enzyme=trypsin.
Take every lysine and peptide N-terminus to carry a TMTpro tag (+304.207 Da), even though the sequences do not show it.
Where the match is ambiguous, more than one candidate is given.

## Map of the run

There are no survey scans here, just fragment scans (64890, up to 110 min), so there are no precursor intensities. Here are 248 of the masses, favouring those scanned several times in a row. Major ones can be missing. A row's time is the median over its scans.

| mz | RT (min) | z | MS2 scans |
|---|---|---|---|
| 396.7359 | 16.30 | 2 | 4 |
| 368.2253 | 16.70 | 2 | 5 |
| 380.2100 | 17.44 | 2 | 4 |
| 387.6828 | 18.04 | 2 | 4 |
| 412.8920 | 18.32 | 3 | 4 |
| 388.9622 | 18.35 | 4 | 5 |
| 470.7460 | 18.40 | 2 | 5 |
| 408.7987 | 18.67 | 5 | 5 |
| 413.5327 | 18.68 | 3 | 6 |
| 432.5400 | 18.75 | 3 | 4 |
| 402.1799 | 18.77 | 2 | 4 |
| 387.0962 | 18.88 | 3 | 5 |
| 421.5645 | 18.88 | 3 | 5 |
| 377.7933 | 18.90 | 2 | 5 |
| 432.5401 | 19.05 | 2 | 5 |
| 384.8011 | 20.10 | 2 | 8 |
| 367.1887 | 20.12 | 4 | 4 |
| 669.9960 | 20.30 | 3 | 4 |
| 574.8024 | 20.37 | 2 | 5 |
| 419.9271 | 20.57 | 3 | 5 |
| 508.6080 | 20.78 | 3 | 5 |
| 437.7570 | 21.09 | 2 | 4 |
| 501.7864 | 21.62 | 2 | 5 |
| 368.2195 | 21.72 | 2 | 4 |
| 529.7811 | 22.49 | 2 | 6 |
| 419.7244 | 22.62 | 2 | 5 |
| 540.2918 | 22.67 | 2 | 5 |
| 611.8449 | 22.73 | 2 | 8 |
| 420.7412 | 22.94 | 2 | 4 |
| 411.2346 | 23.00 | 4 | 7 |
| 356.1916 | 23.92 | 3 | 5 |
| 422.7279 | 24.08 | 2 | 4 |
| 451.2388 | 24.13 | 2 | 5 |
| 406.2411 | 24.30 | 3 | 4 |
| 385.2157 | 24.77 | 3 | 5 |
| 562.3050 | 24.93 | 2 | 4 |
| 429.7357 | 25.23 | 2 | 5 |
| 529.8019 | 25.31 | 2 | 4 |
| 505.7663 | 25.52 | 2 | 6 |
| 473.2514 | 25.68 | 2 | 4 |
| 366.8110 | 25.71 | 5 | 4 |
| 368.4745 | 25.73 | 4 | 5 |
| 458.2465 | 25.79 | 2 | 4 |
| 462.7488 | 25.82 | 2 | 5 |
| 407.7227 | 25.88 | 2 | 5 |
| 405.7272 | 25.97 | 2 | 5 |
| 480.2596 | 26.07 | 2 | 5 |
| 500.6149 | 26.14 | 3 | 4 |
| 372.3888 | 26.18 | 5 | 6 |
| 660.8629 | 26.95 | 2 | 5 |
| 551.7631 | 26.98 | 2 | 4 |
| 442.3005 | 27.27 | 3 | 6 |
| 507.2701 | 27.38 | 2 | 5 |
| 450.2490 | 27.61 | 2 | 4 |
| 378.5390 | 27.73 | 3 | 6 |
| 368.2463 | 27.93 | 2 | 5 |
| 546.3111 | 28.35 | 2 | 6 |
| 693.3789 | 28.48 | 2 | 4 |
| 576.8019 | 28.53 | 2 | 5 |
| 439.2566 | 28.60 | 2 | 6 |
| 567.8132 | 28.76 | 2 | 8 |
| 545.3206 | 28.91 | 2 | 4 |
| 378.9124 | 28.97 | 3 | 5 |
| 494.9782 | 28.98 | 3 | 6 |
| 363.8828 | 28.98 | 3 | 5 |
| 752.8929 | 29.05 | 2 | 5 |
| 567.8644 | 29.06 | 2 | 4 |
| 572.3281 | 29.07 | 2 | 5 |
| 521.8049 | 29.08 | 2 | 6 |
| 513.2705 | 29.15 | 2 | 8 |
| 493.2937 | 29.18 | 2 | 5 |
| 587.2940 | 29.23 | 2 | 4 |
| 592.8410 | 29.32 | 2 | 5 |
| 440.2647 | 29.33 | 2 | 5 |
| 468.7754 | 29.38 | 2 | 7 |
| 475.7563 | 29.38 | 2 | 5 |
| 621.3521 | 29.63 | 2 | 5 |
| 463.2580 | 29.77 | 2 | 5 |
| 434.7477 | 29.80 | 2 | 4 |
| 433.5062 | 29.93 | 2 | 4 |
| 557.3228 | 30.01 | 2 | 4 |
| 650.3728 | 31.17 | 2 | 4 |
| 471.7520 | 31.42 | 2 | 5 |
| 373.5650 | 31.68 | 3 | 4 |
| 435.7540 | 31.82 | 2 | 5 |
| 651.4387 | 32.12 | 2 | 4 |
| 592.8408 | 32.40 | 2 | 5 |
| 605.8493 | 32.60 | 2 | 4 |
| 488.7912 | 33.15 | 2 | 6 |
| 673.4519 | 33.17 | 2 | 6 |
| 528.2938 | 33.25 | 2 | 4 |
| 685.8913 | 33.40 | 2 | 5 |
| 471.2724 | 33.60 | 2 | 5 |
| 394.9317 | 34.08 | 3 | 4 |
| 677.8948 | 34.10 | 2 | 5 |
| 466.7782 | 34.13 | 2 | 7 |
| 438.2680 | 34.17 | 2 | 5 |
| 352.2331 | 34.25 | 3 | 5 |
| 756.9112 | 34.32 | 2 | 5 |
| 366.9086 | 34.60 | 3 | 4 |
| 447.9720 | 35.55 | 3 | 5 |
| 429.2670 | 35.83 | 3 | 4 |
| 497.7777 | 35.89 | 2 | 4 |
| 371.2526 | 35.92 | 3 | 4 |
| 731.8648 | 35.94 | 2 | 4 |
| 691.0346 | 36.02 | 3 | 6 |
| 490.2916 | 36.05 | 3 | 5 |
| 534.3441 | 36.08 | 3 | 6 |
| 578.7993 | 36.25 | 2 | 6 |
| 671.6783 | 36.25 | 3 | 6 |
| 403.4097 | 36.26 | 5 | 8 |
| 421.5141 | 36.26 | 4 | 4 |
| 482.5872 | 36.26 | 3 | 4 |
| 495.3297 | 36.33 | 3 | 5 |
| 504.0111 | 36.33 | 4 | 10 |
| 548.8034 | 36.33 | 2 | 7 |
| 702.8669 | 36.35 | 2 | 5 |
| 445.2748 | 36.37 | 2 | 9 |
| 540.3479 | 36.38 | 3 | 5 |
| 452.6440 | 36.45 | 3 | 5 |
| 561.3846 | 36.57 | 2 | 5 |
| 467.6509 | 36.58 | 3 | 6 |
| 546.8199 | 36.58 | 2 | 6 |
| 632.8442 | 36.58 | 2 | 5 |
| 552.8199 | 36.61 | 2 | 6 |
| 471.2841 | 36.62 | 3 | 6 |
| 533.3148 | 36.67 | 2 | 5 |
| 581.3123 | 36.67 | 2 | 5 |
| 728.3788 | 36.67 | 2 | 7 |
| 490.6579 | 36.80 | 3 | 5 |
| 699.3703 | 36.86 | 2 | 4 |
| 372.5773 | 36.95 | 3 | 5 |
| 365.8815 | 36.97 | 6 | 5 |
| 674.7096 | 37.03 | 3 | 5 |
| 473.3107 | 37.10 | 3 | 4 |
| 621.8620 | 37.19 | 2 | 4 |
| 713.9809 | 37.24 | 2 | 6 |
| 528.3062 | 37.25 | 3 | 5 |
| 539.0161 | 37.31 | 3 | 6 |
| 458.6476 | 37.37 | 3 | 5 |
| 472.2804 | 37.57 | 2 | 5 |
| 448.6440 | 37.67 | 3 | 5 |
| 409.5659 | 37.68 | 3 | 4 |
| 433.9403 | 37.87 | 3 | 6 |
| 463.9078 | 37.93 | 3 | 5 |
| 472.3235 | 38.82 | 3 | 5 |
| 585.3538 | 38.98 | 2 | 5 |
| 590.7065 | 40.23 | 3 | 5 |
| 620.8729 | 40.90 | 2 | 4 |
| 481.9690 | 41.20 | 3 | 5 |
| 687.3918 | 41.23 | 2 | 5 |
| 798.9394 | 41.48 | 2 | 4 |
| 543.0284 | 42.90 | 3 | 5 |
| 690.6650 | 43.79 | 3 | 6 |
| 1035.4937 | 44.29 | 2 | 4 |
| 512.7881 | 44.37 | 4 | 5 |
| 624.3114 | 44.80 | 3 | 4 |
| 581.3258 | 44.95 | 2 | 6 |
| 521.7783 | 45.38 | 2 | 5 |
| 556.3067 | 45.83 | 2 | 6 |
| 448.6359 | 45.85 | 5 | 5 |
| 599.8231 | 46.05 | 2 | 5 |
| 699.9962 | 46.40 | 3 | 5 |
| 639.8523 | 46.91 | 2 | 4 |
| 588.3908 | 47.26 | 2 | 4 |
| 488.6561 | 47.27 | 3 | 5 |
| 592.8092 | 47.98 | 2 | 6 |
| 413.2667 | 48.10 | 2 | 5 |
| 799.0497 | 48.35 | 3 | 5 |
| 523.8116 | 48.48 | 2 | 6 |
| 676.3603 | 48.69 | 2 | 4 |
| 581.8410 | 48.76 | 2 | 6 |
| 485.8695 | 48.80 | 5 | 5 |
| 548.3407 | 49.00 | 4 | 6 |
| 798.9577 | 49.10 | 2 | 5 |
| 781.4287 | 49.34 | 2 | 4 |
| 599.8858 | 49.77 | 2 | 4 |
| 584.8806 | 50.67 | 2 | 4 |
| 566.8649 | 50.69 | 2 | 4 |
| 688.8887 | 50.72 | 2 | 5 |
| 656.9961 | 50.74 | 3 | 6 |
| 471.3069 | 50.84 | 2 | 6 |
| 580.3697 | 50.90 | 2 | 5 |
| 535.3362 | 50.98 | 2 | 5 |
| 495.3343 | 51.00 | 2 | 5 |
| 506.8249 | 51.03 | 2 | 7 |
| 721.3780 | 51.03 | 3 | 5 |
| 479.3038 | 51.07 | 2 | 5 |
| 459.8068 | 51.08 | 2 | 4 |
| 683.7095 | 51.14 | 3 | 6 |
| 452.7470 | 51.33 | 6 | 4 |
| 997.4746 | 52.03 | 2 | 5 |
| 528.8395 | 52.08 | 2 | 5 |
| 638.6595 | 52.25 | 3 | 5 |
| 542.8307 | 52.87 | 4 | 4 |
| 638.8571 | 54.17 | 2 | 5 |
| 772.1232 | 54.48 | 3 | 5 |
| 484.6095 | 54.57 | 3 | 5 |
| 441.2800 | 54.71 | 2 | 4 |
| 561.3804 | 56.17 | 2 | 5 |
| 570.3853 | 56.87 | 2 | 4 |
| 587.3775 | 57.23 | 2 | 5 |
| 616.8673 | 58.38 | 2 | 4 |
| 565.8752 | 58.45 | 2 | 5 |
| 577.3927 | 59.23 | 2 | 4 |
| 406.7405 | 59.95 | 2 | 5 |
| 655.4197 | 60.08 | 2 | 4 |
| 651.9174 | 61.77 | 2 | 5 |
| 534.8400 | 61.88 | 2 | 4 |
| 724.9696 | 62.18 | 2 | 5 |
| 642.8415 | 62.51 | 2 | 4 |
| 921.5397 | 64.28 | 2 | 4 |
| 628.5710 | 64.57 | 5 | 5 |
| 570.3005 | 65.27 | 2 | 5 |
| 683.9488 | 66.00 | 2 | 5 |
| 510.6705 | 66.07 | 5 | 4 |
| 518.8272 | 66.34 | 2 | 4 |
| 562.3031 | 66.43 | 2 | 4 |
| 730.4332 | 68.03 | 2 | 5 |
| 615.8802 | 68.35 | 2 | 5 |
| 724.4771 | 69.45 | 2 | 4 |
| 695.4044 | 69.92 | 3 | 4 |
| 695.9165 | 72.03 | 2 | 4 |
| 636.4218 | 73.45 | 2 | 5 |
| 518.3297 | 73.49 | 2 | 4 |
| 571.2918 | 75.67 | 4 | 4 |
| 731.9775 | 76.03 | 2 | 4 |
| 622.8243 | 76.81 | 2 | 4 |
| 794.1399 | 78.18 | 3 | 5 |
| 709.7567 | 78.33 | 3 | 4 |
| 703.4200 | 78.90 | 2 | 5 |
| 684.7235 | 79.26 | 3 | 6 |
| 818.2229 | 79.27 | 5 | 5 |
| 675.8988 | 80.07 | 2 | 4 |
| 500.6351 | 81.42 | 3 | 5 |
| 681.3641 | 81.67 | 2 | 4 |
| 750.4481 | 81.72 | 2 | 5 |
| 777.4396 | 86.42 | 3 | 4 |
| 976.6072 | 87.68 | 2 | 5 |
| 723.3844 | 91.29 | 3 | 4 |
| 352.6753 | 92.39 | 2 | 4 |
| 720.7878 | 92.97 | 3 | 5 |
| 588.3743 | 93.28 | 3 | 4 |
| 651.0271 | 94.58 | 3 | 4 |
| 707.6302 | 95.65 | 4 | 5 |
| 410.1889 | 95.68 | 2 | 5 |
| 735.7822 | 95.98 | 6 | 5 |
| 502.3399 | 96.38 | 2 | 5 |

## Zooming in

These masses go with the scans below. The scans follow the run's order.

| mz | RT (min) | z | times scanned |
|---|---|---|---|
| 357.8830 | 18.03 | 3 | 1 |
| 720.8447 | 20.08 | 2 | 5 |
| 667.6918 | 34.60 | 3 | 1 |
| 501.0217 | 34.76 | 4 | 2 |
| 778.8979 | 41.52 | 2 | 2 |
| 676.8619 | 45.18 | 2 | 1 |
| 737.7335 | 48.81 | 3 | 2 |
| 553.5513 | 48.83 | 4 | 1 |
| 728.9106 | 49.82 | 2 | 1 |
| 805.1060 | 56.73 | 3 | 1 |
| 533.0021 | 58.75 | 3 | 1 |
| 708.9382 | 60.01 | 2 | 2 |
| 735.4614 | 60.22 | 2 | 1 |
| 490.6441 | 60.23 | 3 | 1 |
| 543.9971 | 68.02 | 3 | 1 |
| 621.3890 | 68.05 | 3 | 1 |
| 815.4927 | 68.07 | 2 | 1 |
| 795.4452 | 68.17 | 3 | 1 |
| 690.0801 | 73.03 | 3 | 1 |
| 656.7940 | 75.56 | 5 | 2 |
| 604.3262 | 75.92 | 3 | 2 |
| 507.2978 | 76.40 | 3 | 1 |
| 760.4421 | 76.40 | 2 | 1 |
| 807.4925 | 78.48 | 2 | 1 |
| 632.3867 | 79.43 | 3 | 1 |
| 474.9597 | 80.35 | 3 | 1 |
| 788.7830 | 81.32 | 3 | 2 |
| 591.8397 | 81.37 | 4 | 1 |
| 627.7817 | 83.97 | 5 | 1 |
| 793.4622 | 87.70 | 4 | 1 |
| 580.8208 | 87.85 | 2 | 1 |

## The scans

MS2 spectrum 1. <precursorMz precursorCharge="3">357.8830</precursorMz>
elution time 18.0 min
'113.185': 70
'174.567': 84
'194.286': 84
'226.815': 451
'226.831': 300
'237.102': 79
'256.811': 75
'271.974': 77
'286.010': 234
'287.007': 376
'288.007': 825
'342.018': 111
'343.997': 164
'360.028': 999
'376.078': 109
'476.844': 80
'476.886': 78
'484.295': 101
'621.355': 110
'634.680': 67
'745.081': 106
Best hit: no confident match

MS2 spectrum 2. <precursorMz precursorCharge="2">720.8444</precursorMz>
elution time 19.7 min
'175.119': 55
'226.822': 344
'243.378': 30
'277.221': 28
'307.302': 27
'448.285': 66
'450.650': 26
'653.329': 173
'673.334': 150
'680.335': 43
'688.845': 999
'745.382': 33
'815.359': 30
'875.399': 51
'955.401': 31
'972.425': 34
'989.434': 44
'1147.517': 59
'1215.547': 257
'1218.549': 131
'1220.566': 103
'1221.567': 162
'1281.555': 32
Best hit: M[+15.9949]NSDNAQNAR [99%]
Ion assignments:
175.119	y(1)
653.329	b(3)
673.334	y(6)
688.845	precursor-64^2
875.399	y(8)
972.425	y(9)-17
989.434	y(9)

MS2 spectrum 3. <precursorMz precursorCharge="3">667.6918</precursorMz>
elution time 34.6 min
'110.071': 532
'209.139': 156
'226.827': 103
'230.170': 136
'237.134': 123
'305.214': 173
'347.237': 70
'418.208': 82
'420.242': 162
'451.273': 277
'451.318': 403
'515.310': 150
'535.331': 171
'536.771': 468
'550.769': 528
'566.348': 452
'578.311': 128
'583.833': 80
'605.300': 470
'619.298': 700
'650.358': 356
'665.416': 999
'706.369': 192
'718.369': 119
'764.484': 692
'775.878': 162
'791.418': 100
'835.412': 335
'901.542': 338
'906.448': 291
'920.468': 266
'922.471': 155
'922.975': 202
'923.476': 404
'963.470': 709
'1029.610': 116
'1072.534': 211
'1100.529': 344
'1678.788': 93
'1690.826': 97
Best hit: DSAQEAGHHVVDK [99%]
Ion assignments:
110.071	imm(H)
209.139	internal HV-28
237.134	internal HV
305.214	tag ion
420.242	b(1)
451.273	y(5)^2
451.318	y(1)
550.769	b(8)^2
566.348	y(2)
578.311	b(3)
583.833	y(8)^2
619.298	b(9)^2
665.416	y(3)
706.369	b(4)
718.369	b(11)^2
764.484	y(4)
775.878	b(12)^2
791.418	y(12)^2
835.412	b(5)
901.542	y(5)
906.448	b(6)
963.470	b(7)
1072.534	a(8)
1100.529	b(8)

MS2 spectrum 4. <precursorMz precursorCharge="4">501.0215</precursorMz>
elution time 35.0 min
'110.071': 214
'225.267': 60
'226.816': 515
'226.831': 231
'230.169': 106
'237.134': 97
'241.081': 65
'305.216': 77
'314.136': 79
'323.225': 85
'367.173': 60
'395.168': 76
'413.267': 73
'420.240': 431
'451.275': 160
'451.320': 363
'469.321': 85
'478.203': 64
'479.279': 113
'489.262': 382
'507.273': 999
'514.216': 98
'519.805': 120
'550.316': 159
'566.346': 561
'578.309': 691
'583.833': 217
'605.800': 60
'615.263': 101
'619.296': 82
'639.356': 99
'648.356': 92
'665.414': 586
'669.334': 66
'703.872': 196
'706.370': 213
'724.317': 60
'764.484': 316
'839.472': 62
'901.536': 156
The same neutral mass as scan 3, in a different charge state and at about the same time. Recurring here: scan 3's b(9)^2, y(1), y(2), y(3), y(4), y(5), y(5)^2 and y(8)^2.
Best hit: DSAQEAGHHVVDK [99%]
Ion assignments:
110.071	imm(H)
237.134	internal HV
305.216	tag ion
395.168	internal EAGH
420.240	b(1)
451.275	y(5)^2
451.320	y(1)
479.279	a(2)
489.262	b(2)-18
507.273	b(2)
519.805	y(6)^2
550.316	a(3)
566.346	y(2)
578.309	b(3)
583.833	y(8)^2
619.296	b(9)^2
639.356	y(9)-18^2
648.356	y(9)^2
665.414	y(3)
703.872	y(10)-17^2
706.370	b(4)
764.484	y(4)
901.536	y(5)

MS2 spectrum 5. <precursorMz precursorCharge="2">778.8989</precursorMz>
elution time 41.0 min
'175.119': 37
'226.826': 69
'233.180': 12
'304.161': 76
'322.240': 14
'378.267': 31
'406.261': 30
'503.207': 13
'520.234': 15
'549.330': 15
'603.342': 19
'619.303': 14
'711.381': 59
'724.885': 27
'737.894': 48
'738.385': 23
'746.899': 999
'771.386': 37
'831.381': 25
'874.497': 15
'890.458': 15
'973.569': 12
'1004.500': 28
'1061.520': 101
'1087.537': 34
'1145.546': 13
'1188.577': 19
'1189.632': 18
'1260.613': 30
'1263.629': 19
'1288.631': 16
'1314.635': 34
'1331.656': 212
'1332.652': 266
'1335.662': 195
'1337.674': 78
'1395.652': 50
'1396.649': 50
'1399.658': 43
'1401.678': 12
Best hit: TM[+15.9949]NLGTVSEER [90%]
Ion assignments:
175.119	y(1)
304.161	y(2)
378.267	a(1)
406.261	b(1)
503.207	y(4)-17
520.234	y(4)
603.342	b(3)-64
619.303	y(5)
746.899	precursor-64^2
874.497	b(6)-64
890.458	y(8)
1004.500	y(9)
1087.537	y(10)-64
1189.632	b(9)-64

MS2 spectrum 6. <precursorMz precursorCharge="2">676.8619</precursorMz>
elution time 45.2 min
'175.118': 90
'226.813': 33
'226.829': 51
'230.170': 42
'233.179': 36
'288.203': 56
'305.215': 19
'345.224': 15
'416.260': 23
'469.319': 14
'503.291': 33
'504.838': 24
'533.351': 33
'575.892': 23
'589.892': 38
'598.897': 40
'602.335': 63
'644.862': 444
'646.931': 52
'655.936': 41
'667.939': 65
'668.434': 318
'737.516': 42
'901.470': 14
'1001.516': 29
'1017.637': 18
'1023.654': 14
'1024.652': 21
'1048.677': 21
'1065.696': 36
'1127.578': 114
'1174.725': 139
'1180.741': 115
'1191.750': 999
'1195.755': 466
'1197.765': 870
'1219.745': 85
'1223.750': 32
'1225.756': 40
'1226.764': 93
Best hit: M[+15.9949]QLNEELR [90%]
Ion assignments:
175.118	y(1)
288.203	y(2)
305.215	tag ion
644.862	precursor-64^2
901.470	y(7)
1001.516	b(6)-64
Likely interfering peptide: KISAGIR (2+, m/z 676.95): y(3) 345.224, y(4) 416.260, y(5) 503.291, b(5) 1065.696

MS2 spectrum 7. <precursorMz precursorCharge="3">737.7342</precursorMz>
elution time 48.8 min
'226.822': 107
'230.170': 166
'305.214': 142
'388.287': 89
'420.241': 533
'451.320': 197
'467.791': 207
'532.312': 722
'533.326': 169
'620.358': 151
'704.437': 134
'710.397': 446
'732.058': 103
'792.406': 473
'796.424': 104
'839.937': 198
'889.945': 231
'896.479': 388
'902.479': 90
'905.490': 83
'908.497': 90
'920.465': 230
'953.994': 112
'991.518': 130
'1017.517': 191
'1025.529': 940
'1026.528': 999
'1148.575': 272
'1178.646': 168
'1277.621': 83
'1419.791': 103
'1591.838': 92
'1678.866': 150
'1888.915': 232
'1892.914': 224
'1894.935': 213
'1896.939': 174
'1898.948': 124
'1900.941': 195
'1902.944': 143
Best hit: DISGDQIDENVNRK [99%]
Ion assignments:
305.214	tag ion
420.241	b(1)
451.320	y(1)
467.791	y(5)^2
532.312	y(6)^2
533.326	b(2)
620.358	b(3)
704.437	y(3)-17
710.397	y(9)^2
732.058	precursor-17^3
792.406	b(5)
796.424	y(11)^2
839.937	y(12)^2
896.479	y(13)^2
920.465	b(6)
1148.575	b(8)
1178.646	y(7)
1277.621	b(9)
1419.791	y(9)
1591.838	y(11)
1678.866	y(12)

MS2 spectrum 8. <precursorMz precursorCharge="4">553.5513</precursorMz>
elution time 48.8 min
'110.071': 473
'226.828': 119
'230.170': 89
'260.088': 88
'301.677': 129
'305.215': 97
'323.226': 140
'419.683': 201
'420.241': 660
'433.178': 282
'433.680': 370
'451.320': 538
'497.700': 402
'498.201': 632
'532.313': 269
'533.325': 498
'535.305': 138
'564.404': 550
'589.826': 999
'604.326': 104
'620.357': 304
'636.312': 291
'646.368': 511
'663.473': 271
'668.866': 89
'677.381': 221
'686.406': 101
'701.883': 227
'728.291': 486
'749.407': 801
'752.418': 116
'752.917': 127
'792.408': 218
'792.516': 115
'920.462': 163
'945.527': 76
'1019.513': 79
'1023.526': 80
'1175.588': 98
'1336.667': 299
Same neutral mass as scan 7, at another charge and at about the same time. Recurring here: that scan's b(1), b(2), b(3), b(5), b(6), y(1) and y(6)^2.
Best hit: DISGDQIDENVNRK [99%]
Ion assignments:
260.088	internal SGD
305.215	tag ion
420.241	b(1)
451.320	y(1)
532.313	y(6)^2
533.325	b(2)
589.826	y(7)^2
620.357	b(3)
646.368	y(8)^2
677.381	b(4)
701.883	y(9)-17^2
792.408	b(5)
920.462	b(6)

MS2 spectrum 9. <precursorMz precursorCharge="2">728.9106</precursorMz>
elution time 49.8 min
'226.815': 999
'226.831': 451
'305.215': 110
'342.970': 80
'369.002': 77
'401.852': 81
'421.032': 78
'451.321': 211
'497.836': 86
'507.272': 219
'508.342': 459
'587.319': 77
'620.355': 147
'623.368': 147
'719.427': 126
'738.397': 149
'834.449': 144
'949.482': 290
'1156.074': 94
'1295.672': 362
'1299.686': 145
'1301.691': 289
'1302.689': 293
Best hit: TALEDDGK [80%]
Ion assignments:
305.215	tag ion
451.321	y(1)
508.342	y(2)
623.368	y(3)
719.427	b(4)
738.397	y(4)
834.449	b(5)
949.482	b(6)

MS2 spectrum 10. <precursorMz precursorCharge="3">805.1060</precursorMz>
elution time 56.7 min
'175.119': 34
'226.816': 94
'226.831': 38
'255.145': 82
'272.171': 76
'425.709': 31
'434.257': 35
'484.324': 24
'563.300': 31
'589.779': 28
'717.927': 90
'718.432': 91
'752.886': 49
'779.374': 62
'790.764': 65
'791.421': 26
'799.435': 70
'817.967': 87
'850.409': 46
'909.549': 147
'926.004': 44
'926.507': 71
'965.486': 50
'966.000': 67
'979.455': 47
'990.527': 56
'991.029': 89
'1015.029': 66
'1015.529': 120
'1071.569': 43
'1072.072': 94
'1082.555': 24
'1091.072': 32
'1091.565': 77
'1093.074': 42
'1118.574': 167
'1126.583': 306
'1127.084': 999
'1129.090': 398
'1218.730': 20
Best hit: EESEAEQAVARPQVTVIPR [99%]
Ion assignments:
175.119	y(1)
255.145	y(2)-17
272.171	y(2)
434.257	b(1)
484.324	y(4)
563.300	b(2)
717.927	y(13)^2
718.432	y(13)^2 M+1
752.886	b(11)^2
779.374	b(4)
799.435	precursor-17^3
817.967	y(15)^2
850.409	b(5)
909.549	y(8)
926.004	y(17)^2
926.507	y(17)^2 M+1
965.486	b(15)^2
979.455	b(6)
990.527	y(18)^2
991.029	y(18)^2 M+1
1015.029	b(16)^2
1015.529	b(16)^2 M+1
1071.569	b(17)^2
1072.072	b(17)^2 M+1
1218.730	y(11)-17

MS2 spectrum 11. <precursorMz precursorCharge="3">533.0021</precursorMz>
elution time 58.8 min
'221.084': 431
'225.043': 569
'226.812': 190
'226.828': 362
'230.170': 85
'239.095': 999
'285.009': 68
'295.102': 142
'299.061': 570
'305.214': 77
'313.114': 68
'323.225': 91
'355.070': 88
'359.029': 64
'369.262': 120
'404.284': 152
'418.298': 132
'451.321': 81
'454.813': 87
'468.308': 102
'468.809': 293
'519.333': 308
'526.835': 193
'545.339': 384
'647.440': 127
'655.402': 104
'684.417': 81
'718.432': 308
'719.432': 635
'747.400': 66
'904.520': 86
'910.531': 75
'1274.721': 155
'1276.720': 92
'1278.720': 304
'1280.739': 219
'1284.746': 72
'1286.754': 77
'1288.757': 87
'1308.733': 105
Best hit: KISDLSGLR [90%]
Ion assignments:
305.214	tag ion
369.262	b(1)^2
526.835	b(4)^2
545.339	y(5)
655.402	b(7)^2
747.400	y(7)

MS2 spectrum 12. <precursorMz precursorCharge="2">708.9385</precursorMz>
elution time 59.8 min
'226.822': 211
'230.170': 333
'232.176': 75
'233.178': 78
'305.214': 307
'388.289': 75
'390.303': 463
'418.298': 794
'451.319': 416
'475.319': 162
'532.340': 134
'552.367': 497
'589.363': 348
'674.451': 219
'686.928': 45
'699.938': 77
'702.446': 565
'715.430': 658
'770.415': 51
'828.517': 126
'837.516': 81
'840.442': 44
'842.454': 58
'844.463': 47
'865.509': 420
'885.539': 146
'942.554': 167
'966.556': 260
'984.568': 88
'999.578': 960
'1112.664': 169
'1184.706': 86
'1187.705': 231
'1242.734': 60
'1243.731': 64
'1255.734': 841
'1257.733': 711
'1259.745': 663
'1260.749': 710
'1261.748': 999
Best hit: IGGGIYTK [99%]
Ion assignments:
305.214	tag ion
390.303	a(1)
418.298	b(1)
451.319	y(1)
475.319	b(2)
532.340	b(3)
552.367	y(2)
589.363	b(4)
674.451	a(5)
699.938	precursor-18^2
702.446	b(5)
715.430	y(3)
828.517	y(4)
837.516	a(6)
865.509	b(6)
885.539	y(5)
942.554	y(6)
966.556	b(7)
999.578	y(7)

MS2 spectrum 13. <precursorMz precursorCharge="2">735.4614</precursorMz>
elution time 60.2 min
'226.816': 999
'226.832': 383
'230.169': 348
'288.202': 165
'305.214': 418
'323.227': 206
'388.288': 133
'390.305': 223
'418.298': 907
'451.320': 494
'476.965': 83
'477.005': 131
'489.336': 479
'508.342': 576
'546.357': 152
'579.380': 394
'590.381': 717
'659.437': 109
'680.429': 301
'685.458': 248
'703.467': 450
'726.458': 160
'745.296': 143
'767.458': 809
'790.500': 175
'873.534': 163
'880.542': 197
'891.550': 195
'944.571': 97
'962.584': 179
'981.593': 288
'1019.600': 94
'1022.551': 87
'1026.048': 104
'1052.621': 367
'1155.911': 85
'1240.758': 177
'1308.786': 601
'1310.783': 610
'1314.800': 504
Best hit: LATISTAGK [99%]
Ion assignments:
305.214	tag ion
390.305	a(1)
418.298	b(1)
451.320	y(1)
489.336	b(2)
508.342	y(2)
579.380	y(3)
590.381	b(3)
680.429	y(4)
685.458	b(4)-18
703.467	b(4)
726.458	precursor-18^2
767.458	y(5)
790.500	b(5)
873.534	b(6)-18
880.542	y(6)
891.550	b(6)
944.571	b(7)-18
962.584	b(7)
981.593	y(7)
1019.600	b(8)
1052.621	y(8)

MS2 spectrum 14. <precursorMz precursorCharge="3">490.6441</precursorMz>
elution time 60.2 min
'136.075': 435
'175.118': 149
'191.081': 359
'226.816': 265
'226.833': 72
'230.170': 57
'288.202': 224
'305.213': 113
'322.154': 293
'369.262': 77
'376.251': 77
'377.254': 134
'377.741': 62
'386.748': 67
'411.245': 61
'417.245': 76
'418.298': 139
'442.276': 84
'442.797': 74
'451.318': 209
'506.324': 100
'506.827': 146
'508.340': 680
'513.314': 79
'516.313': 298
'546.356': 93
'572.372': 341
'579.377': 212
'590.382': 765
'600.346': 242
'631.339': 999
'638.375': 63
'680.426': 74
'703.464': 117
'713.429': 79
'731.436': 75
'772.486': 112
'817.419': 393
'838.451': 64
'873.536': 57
The same neutral mass as scan 13, at another charge and at about the same time. Recurring here: scan 13's b(1), b(3), b(4), y(1), y(2), y(3) and y(4).
Best hit: LATISTAGK [99%]
Ion assignments:
305.213	tag ion
418.298	b(1)
451.318	y(1)
508.340	y(2)
572.372	b(3)-18
579.377	y(3)
590.382	b(3)
680.426	y(4)
703.464	b(4)
772.486	b(5)-18
873.536	b(6)-18

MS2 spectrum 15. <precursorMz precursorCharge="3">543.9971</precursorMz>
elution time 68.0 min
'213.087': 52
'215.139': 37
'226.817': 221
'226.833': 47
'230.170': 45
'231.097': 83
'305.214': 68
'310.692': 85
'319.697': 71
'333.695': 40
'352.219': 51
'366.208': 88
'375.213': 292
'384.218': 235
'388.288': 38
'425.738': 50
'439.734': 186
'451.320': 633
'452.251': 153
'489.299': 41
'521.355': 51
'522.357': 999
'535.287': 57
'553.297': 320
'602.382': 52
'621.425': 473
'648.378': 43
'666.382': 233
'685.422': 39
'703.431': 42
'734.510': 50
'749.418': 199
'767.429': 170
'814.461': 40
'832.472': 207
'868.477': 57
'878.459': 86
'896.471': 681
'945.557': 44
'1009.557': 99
Best hit: M[+15.9949]TLTEIVAK [99%]
Ion assignments:
213.087	internal TE-18
215.139	internal TL
231.097	internal TE
305.214	tag ion
451.320	y(1)
452.251	b(1)
489.299	b(2)-64
522.357	y(2)
535.287	b(2)-18
553.297	b(2)
602.382	b(3)-64
621.425	y(3)
666.382	b(3)
703.431	b(4)-64
734.510	y(4)
749.418	b(4)-18
767.429	b(4)
832.472	b(5)-64
868.477	a(5)
878.459	b(5)-18
896.471	b(5)
945.557	b(6)-64
1009.557	b(6)

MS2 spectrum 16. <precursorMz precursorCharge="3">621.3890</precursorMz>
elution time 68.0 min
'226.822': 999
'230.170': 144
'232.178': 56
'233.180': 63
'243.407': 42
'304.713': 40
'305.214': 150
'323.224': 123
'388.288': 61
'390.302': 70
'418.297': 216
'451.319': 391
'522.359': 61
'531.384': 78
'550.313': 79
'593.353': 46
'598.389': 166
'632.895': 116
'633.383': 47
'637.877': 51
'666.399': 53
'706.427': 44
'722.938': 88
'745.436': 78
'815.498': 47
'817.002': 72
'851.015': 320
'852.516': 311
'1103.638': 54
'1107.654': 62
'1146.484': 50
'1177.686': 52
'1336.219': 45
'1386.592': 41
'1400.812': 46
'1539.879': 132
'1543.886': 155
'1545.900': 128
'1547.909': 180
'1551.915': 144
Best hit: LLGKEDFK [80%]
Ion assignments:
305.214	tag ion
390.302	a(1)
418.297	b(1)
451.319	y(1)
531.384	b(2)
598.389	y(2)
632.895	b(6)^2
637.877	y(5)^2
666.399	y(6)^2
706.427	b(7)^2
722.938	y(7)^2

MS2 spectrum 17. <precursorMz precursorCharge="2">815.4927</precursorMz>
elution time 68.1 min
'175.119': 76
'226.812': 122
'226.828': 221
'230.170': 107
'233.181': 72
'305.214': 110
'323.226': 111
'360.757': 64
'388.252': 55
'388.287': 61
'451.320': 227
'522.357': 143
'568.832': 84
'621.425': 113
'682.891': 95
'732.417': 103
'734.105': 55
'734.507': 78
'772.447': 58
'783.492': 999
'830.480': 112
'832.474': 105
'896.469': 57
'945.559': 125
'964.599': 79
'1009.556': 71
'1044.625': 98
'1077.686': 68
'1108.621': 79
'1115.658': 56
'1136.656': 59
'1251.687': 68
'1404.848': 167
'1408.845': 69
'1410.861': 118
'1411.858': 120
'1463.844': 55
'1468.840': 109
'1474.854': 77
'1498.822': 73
The same neutral mass as scan 15, at another charge and at about the same time. The peaks in common include scan 15's b(5), b(6), y(1), y(2), y(3) and y(4).
Best hit: M[+15.9949]TLTEIVAK [99%]
Ion assignments:
305.214	tag ion
451.320	y(1)
522.357	y(2)
621.425	y(3)
734.507	y(4)
783.492	precursor-64^2
832.474	b(5)-64
896.469	b(5)
945.559	b(6)-64
964.599	y(6)
1009.556	b(6)
1044.625	b(7)-64
1077.686	y(7)
1108.621	b(7)
1115.658	b(8)-64

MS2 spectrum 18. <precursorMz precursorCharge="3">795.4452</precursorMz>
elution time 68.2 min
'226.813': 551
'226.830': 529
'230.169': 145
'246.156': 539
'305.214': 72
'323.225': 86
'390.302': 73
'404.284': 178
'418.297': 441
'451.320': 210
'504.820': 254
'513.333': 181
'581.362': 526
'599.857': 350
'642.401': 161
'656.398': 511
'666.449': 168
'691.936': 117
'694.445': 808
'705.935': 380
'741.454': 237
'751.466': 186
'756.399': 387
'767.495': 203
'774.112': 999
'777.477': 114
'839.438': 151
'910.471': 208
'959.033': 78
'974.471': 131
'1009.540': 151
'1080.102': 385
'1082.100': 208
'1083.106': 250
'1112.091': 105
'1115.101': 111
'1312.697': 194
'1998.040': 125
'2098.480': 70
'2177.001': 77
Best hit: VKGDW[+3.9949]LVAM[+15.9949]PQGLDAR [90%]
Ion assignments:
246.156	y(2)
305.214	tag ion
404.284	b(1)
504.820	b(4)^2
599.857	b(5)^2
656.398	b(6)^2
705.935	b(7)^2
741.454	b(8)^2
756.399	y(7)
774.112	precursor-64^3
839.438	y(8)-64
910.471	y(9)-64
974.471	y(9)
1009.540	y(10)-64
1312.697	y(12)-64

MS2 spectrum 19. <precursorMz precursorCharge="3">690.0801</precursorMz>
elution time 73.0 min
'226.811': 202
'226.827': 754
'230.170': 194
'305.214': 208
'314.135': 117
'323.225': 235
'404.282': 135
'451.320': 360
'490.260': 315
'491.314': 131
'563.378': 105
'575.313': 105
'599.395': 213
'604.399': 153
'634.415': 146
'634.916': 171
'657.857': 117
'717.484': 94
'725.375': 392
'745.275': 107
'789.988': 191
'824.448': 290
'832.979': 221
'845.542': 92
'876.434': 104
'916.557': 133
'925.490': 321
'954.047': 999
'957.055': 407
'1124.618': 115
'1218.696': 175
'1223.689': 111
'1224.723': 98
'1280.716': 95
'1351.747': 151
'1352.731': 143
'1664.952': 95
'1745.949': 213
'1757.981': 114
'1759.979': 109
Best hit: VSLIAGVSKDVTDR [99%]
Ion assignments:
305.214	tag ion
404.282	b(1)
490.260	y(4)
491.314	b(2)
604.399	b(3)
717.484	b(4)
789.988	b(10)^2
832.979	y(13)^2
845.542	b(6)
1124.618	y(7)
1223.689	y(8)
1280.716	y(9)
1351.747	y(10)
1664.952	y(13)

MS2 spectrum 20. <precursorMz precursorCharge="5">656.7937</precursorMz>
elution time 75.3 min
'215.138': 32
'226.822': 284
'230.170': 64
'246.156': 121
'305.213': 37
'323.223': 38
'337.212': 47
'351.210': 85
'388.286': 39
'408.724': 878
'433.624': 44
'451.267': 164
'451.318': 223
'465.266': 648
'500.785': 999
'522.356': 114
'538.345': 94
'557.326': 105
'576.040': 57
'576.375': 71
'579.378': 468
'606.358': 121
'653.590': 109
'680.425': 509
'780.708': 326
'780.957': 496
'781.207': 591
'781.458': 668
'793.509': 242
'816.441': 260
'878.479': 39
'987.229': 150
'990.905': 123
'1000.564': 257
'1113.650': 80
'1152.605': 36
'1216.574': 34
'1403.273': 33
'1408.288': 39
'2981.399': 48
Best hit: unidentified

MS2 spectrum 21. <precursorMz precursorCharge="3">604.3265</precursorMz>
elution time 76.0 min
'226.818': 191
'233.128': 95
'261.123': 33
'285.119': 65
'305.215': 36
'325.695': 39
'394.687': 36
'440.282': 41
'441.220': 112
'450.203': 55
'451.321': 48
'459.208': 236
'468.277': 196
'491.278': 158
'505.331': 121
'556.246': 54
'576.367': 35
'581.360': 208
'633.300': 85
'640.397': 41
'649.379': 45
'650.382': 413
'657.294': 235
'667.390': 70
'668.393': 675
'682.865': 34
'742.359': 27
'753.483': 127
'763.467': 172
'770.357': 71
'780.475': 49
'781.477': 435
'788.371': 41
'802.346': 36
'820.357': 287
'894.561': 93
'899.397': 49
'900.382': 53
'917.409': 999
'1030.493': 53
Best hit: YLSLLPYTDRHQ[+0.9840] [99%]
Ion assignments:
233.128	internal PY-28
261.123	internal PY
285.119	y(2)
305.215	tag ion
440.282	a(1)
441.220	y(3)
450.203	y(7)-18^2
459.208	y(7)^2
468.277	b(1)
556.246	y(4)
581.360	b(2)
633.300	internal PYTDR
640.397	a(3)
650.382	b(3)-18
657.294	y(5)
668.393	b(3)
753.483	a(4)
763.467	b(4)-18
770.357	internal PYTDRH
781.477	b(4)
802.346	y(6)-18
820.357	y(6)
894.561	b(5)
899.397	y(7)-18
900.382	y(7)-17
917.409	y(7)
1030.493	y(8)

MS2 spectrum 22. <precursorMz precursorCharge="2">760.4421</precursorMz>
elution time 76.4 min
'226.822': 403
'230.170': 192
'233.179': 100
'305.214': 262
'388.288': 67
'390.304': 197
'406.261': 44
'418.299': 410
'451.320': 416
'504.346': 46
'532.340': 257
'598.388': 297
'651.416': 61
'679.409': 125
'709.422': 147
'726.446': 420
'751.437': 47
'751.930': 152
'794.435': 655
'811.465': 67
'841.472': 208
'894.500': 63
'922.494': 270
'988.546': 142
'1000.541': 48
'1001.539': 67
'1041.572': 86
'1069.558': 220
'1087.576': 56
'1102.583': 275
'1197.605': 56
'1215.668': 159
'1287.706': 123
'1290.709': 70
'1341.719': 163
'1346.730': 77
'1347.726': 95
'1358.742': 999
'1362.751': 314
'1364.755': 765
Best hit: LNFDQFK [99%]
Ion assignments:
305.214	tag ion
390.304	a(1)
418.299	b(1)
451.320	y(1)
504.346	a(2)
532.340	b(2)
598.388	y(2)
651.416	a(3)
679.409	b(3)
709.422	y(3)-17
726.446	y(3)
751.437	precursor-18^2
751.930	precursor-17^2
794.435	b(4)
841.472	y(4)
894.500	a(5)
922.494	b(5)
988.546	y(5)
1041.572	a(6)
1069.558	b(6)
1102.583	y(6)

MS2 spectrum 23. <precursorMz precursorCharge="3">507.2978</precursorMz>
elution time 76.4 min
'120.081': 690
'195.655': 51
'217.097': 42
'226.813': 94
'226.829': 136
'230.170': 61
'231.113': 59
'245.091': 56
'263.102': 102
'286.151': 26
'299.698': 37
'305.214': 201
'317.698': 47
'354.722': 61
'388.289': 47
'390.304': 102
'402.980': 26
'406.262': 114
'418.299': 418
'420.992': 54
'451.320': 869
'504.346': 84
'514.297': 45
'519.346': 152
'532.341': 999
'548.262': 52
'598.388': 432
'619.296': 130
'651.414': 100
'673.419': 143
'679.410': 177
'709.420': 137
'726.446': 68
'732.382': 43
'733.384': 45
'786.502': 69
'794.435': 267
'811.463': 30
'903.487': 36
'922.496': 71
The same neutral mass as scan 22, at another charge and at about the same time. Recurring here: scan 22's b(1), b(2), b(3), b(4), b(5), y(1), y(2) and y(3).
Best hit: LNFDQFK [99%]
Ion assignments:
120.081	imm(F)
263.102	internal FD
299.698	y(2)^2
305.214	tag ion
390.304	a(1)
418.299	b(1)
451.320	y(1)
504.346	a(2)
532.341	b(2)
598.388	y(2)
651.414	a(3)
679.410	b(3)
709.420	y(3)-17
726.446	y(3)
794.435	b(4)
922.496	b(5)

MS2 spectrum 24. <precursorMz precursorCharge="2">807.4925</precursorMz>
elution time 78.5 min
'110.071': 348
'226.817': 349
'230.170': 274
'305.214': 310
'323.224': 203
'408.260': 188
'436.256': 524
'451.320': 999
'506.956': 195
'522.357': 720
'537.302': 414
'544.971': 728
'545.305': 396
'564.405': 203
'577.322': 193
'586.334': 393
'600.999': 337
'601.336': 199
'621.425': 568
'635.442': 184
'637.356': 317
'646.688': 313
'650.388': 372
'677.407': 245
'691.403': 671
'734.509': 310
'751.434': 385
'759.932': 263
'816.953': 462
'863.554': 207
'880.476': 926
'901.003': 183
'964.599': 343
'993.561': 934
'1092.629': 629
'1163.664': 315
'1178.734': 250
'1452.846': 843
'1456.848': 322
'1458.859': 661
Against scan 15, the neutral mass is about 16.00 Da lighter. Shared peaks include that scan's y(1), y(2), y(3) and y(4). Shifted by that mass: that scan's b(1) to 436.256, b(2) to 537.302, b(3) to 650.388, b(4) to 751.434, b(5) to 880.476.
Best hit: MTLTEIVAK [99%]
Ion assignments:
305.214	tag ion
408.260	a(1)
436.256	b(1)
451.320	y(1)
522.357	y(2)
537.302	b(2)
621.425	y(3)
650.388	b(3)
734.509	y(4)
751.434	b(4)
863.554	y(5)
880.476	b(5)
964.599	y(6)
993.561	b(6)
1092.629	b(7)
1163.664	b(8)
1178.734	y(8)

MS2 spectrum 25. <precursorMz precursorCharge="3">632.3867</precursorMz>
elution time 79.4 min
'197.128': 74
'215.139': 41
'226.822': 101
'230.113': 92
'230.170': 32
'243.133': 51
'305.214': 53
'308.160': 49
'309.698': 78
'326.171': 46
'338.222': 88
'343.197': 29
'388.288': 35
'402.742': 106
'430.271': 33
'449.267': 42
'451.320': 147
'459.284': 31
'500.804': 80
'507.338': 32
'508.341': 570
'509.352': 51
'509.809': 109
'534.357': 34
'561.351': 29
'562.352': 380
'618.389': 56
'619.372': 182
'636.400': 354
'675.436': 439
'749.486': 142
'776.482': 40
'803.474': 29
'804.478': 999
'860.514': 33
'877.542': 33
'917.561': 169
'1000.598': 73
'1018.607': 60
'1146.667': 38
Best hit: SGLLEITQLQGK [99%]
Ion assignments:
197.128	internal IT-18
215.139	internal IT
230.113	internal TQ
243.133	internal LE
305.214	tag ion
343.197	internal ITQ
449.267	b(2)
451.320	y(1)
508.341	y(2)
534.357	a(3)
562.352	b(3)
618.389	y(3)-18
619.372	y(3)-17
636.400	y(3)
675.436	b(4)
749.486	y(4)
776.482	a(5)
804.478	b(5)
860.514	y(5)-17
877.542	y(5)
917.561	b(6)
1000.598	b(7)-18
1018.607	b(7)
1146.667	b(8)

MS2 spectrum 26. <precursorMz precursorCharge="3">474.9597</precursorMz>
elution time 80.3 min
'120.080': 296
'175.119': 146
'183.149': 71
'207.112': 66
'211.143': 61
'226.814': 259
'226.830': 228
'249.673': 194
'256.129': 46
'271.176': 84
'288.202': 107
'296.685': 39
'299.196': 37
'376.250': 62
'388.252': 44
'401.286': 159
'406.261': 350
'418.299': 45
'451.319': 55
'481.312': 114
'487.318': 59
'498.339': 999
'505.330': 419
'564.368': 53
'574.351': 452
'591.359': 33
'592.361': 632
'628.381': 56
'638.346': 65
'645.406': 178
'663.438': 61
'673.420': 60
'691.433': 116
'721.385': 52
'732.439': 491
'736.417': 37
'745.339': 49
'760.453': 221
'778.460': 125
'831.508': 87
Best hit: TVSVSFPIIR [99%]
Ion assignments:
120.080	imm(F)
175.119	y(1)
183.149	internal PI-28
211.143	internal PI
249.673	y(4)^2
271.176	y(2)-17
288.202	y(2)
401.286	y(3)
406.261	b(1)
481.312	y(4)-17
487.318	b(2)-18
498.339	y(4)
505.330	b(2)
564.368	a(3)
574.351	b(3)-18
592.361	b(3)
628.381	y(5)-17
645.406	y(5)
663.438	a(4)
673.420	b(4)-18
691.433	b(4)
732.439	y(6)
760.453	b(5)-18
778.460	b(5)
831.508	y(7)

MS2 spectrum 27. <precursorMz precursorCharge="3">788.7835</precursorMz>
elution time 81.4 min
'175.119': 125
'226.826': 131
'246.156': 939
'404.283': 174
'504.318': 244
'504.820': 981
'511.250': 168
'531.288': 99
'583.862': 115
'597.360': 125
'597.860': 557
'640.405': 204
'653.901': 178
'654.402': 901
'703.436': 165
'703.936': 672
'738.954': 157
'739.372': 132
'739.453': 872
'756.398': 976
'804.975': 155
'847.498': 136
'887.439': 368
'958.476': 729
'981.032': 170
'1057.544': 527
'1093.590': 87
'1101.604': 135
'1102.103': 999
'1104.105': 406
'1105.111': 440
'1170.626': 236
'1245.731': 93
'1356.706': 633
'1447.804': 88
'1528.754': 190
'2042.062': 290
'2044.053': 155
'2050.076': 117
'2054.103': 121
Compared with scan 18, this peptide measures about 19.99 Da lighter. Shared peaks include scan 18's b(1), b(4)^2, y(2) and y(7).
Best hit: VKGDWLVAMPQGLDAR [99%]
Ion assignments:
175.119	y(1)
246.156	y(2)
404.283	b(1)
504.820	b(4)^2
511.250	internal PQGLD
531.288	y(5)
597.860	b(5)^2
654.402	b(6)^2
703.936	b(7)^2
739.372	y(7)-17
739.453	b(8)^2
756.398	y(7)
804.975	b(9)^2
887.439	y(8)
958.476	y(9)
981.032	y(15)^2
1057.544	y(10)
1170.626	y(11)
1356.706	y(12)
1528.754	y(14)

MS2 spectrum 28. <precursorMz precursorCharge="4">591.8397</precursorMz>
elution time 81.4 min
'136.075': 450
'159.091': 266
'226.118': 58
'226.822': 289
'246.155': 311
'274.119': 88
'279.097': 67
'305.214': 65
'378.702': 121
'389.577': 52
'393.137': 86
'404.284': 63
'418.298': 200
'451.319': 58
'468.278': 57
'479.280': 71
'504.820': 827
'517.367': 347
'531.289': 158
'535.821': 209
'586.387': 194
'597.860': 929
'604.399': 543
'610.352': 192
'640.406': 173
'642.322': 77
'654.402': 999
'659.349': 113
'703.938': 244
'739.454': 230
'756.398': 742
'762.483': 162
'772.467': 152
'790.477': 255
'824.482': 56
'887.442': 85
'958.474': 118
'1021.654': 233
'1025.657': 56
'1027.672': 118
Same neutral mass as scan 27, at another charge and at about the same time. Shared peaks include that scan's b(6)^2, b(7)^2, b(8)^2, y(2), y(5), y(7), y(8) and y(9).
Best hit: VKGDWLVAMPQGLDAR [99%]
Ion assignments:
159.091	imm(W)
226.118	internal PQ
246.155	y(2)
305.214	tag ion
378.702	y(7)^2
404.284	b(1)
504.820	b(4)^2
531.289	y(5)
597.860	b(5)^2
642.322	y(6)-17
654.402	b(6)^2
659.349	y(6)
703.938	b(7)^2
739.454	b(8)^2
756.398	y(7)
887.442	y(8)
958.474	y(9)

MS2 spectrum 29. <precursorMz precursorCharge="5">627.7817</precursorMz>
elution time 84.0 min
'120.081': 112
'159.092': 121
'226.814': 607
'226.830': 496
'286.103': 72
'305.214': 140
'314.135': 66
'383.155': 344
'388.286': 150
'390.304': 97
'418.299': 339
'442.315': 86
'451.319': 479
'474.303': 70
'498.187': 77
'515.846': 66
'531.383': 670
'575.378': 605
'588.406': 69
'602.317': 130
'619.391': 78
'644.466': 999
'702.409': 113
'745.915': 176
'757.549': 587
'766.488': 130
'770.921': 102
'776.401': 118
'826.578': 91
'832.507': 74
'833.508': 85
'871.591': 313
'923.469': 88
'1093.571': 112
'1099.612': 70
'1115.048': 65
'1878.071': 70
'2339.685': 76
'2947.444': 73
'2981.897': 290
Best hit: GLLEKPLTALSEEDFKK [98%]
Ion assignments:
120.081	imm(F)
305.214	tag ion
442.315	y(2)^2
451.319	y(1)
515.846	y(3)^2
575.378	b(5)^2
588.406	b(3)
702.409	y(6)^2
745.915	y(7)^2
766.488	b(9)^2

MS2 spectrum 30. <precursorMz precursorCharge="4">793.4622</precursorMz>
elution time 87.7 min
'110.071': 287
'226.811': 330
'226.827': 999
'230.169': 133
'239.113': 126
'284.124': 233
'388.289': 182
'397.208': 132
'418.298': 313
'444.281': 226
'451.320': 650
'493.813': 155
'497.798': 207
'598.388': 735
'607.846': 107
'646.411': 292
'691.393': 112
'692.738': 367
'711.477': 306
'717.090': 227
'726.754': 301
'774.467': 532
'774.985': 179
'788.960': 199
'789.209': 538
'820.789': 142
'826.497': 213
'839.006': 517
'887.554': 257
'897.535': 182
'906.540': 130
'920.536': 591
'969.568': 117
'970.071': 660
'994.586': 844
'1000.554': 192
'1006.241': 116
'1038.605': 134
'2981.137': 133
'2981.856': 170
Best hit: IIDQLVEKEYVHTPADLFK [99%]
Ion assignments:
110.071	imm(H)
239.113	internal HT
284.124	internal PAD
397.208	internal PADL
418.298	b(1)
451.320	y(1)
497.798	y(6)^2
598.388	y(2)
607.846	y(8)-18^2
646.411	b(3)
691.393	internal EKE
692.738	b(12)^3
711.477	y(3)
774.467	b(4)
788.960	precursor-18^4
789.209	precursor-17^4
820.789	b(16)^3
826.497	y(4)
839.006	b(9)^2
887.554	b(5)
897.535	y(5)
920.536	b(10)^2
970.071	b(11)^2
994.586	y(6)
1038.605	b(12)^2

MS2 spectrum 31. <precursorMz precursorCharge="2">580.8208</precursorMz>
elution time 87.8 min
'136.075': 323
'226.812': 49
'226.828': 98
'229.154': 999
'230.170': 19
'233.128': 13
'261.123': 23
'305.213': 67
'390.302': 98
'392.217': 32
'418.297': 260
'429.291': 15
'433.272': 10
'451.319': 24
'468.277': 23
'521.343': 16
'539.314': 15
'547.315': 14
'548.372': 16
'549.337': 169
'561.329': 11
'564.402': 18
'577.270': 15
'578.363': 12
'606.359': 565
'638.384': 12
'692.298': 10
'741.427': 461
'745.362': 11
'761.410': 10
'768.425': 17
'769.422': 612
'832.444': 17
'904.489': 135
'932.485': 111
Best hit: LMGYYPI [65%] / LMGYYPL [30%]
Ion assignments (top candidate):
136.075	imm(Y)
229.154	y(2)
233.128	internal YP-28
261.123	internal YP
305.213	tag ion
390.302	a(1)
392.217	y(3)
418.297	b(1)
521.343	a(2)
549.337	b(2)
578.363	a(3)
606.359	b(3)
741.427	a(4)
769.422	b(4)
904.489	a(5)
932.485	b(5)

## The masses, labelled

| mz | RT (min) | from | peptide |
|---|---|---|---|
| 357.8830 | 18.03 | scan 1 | no label |
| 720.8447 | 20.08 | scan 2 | M[+15.9949]NSDNAQNAR |
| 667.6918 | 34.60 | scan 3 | DSAQEAGHHVVDK |
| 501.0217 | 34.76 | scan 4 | DSAQEAGHHVVDK |
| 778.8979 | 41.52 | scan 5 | TM[+15.9949]NLGTVSEER |
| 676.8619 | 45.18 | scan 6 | M[+15.9949]QLNEELR |
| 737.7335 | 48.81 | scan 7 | DISGDQIDENVNRK |
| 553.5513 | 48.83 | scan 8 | DISGDQIDENVNRK |
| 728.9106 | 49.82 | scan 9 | TALEDDGK (uncertain) |
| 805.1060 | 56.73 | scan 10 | EESEAEQAVARPQVTVIPR |
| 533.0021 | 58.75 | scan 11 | KISDLSGLR |
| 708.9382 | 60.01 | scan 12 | IGGGIYTK |
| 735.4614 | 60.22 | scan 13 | LATISTAGK |
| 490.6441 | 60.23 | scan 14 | LATISTAGK |
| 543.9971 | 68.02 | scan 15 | M[+15.9949]TLTEIVAK |
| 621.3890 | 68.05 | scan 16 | LLGKEDFK (uncertain) |
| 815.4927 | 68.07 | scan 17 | M[+15.9949]TLTEIVAK |
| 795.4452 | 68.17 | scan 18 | VKGDW[+3.9949]LVAM[+15.9949]PQGLDAR |
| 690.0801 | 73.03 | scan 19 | VSLIAGVSKDVTDR |
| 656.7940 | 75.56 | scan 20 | no label |
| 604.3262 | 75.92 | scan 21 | YLSLLPYTDRHQ[+0.9840] |
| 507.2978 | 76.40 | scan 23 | LNFDQFK |
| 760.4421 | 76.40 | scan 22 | LNFDQFK |
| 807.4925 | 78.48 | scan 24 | MTLTEIVAK |
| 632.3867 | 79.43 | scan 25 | SGLLEITQLQGK |
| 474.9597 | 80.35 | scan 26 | TVSVSFPIIR |
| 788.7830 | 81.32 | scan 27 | VKGDWLVAMPQGLDAR |
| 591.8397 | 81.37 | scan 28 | VKGDWLVAMPQGLDAR |
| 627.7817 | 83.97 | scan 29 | GLLEKPLTALSEEDFKK |
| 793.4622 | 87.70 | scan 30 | IIDQLVEKEYVHTPADLFK |
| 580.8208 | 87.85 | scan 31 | LMGYYPI (I or L uncertain) |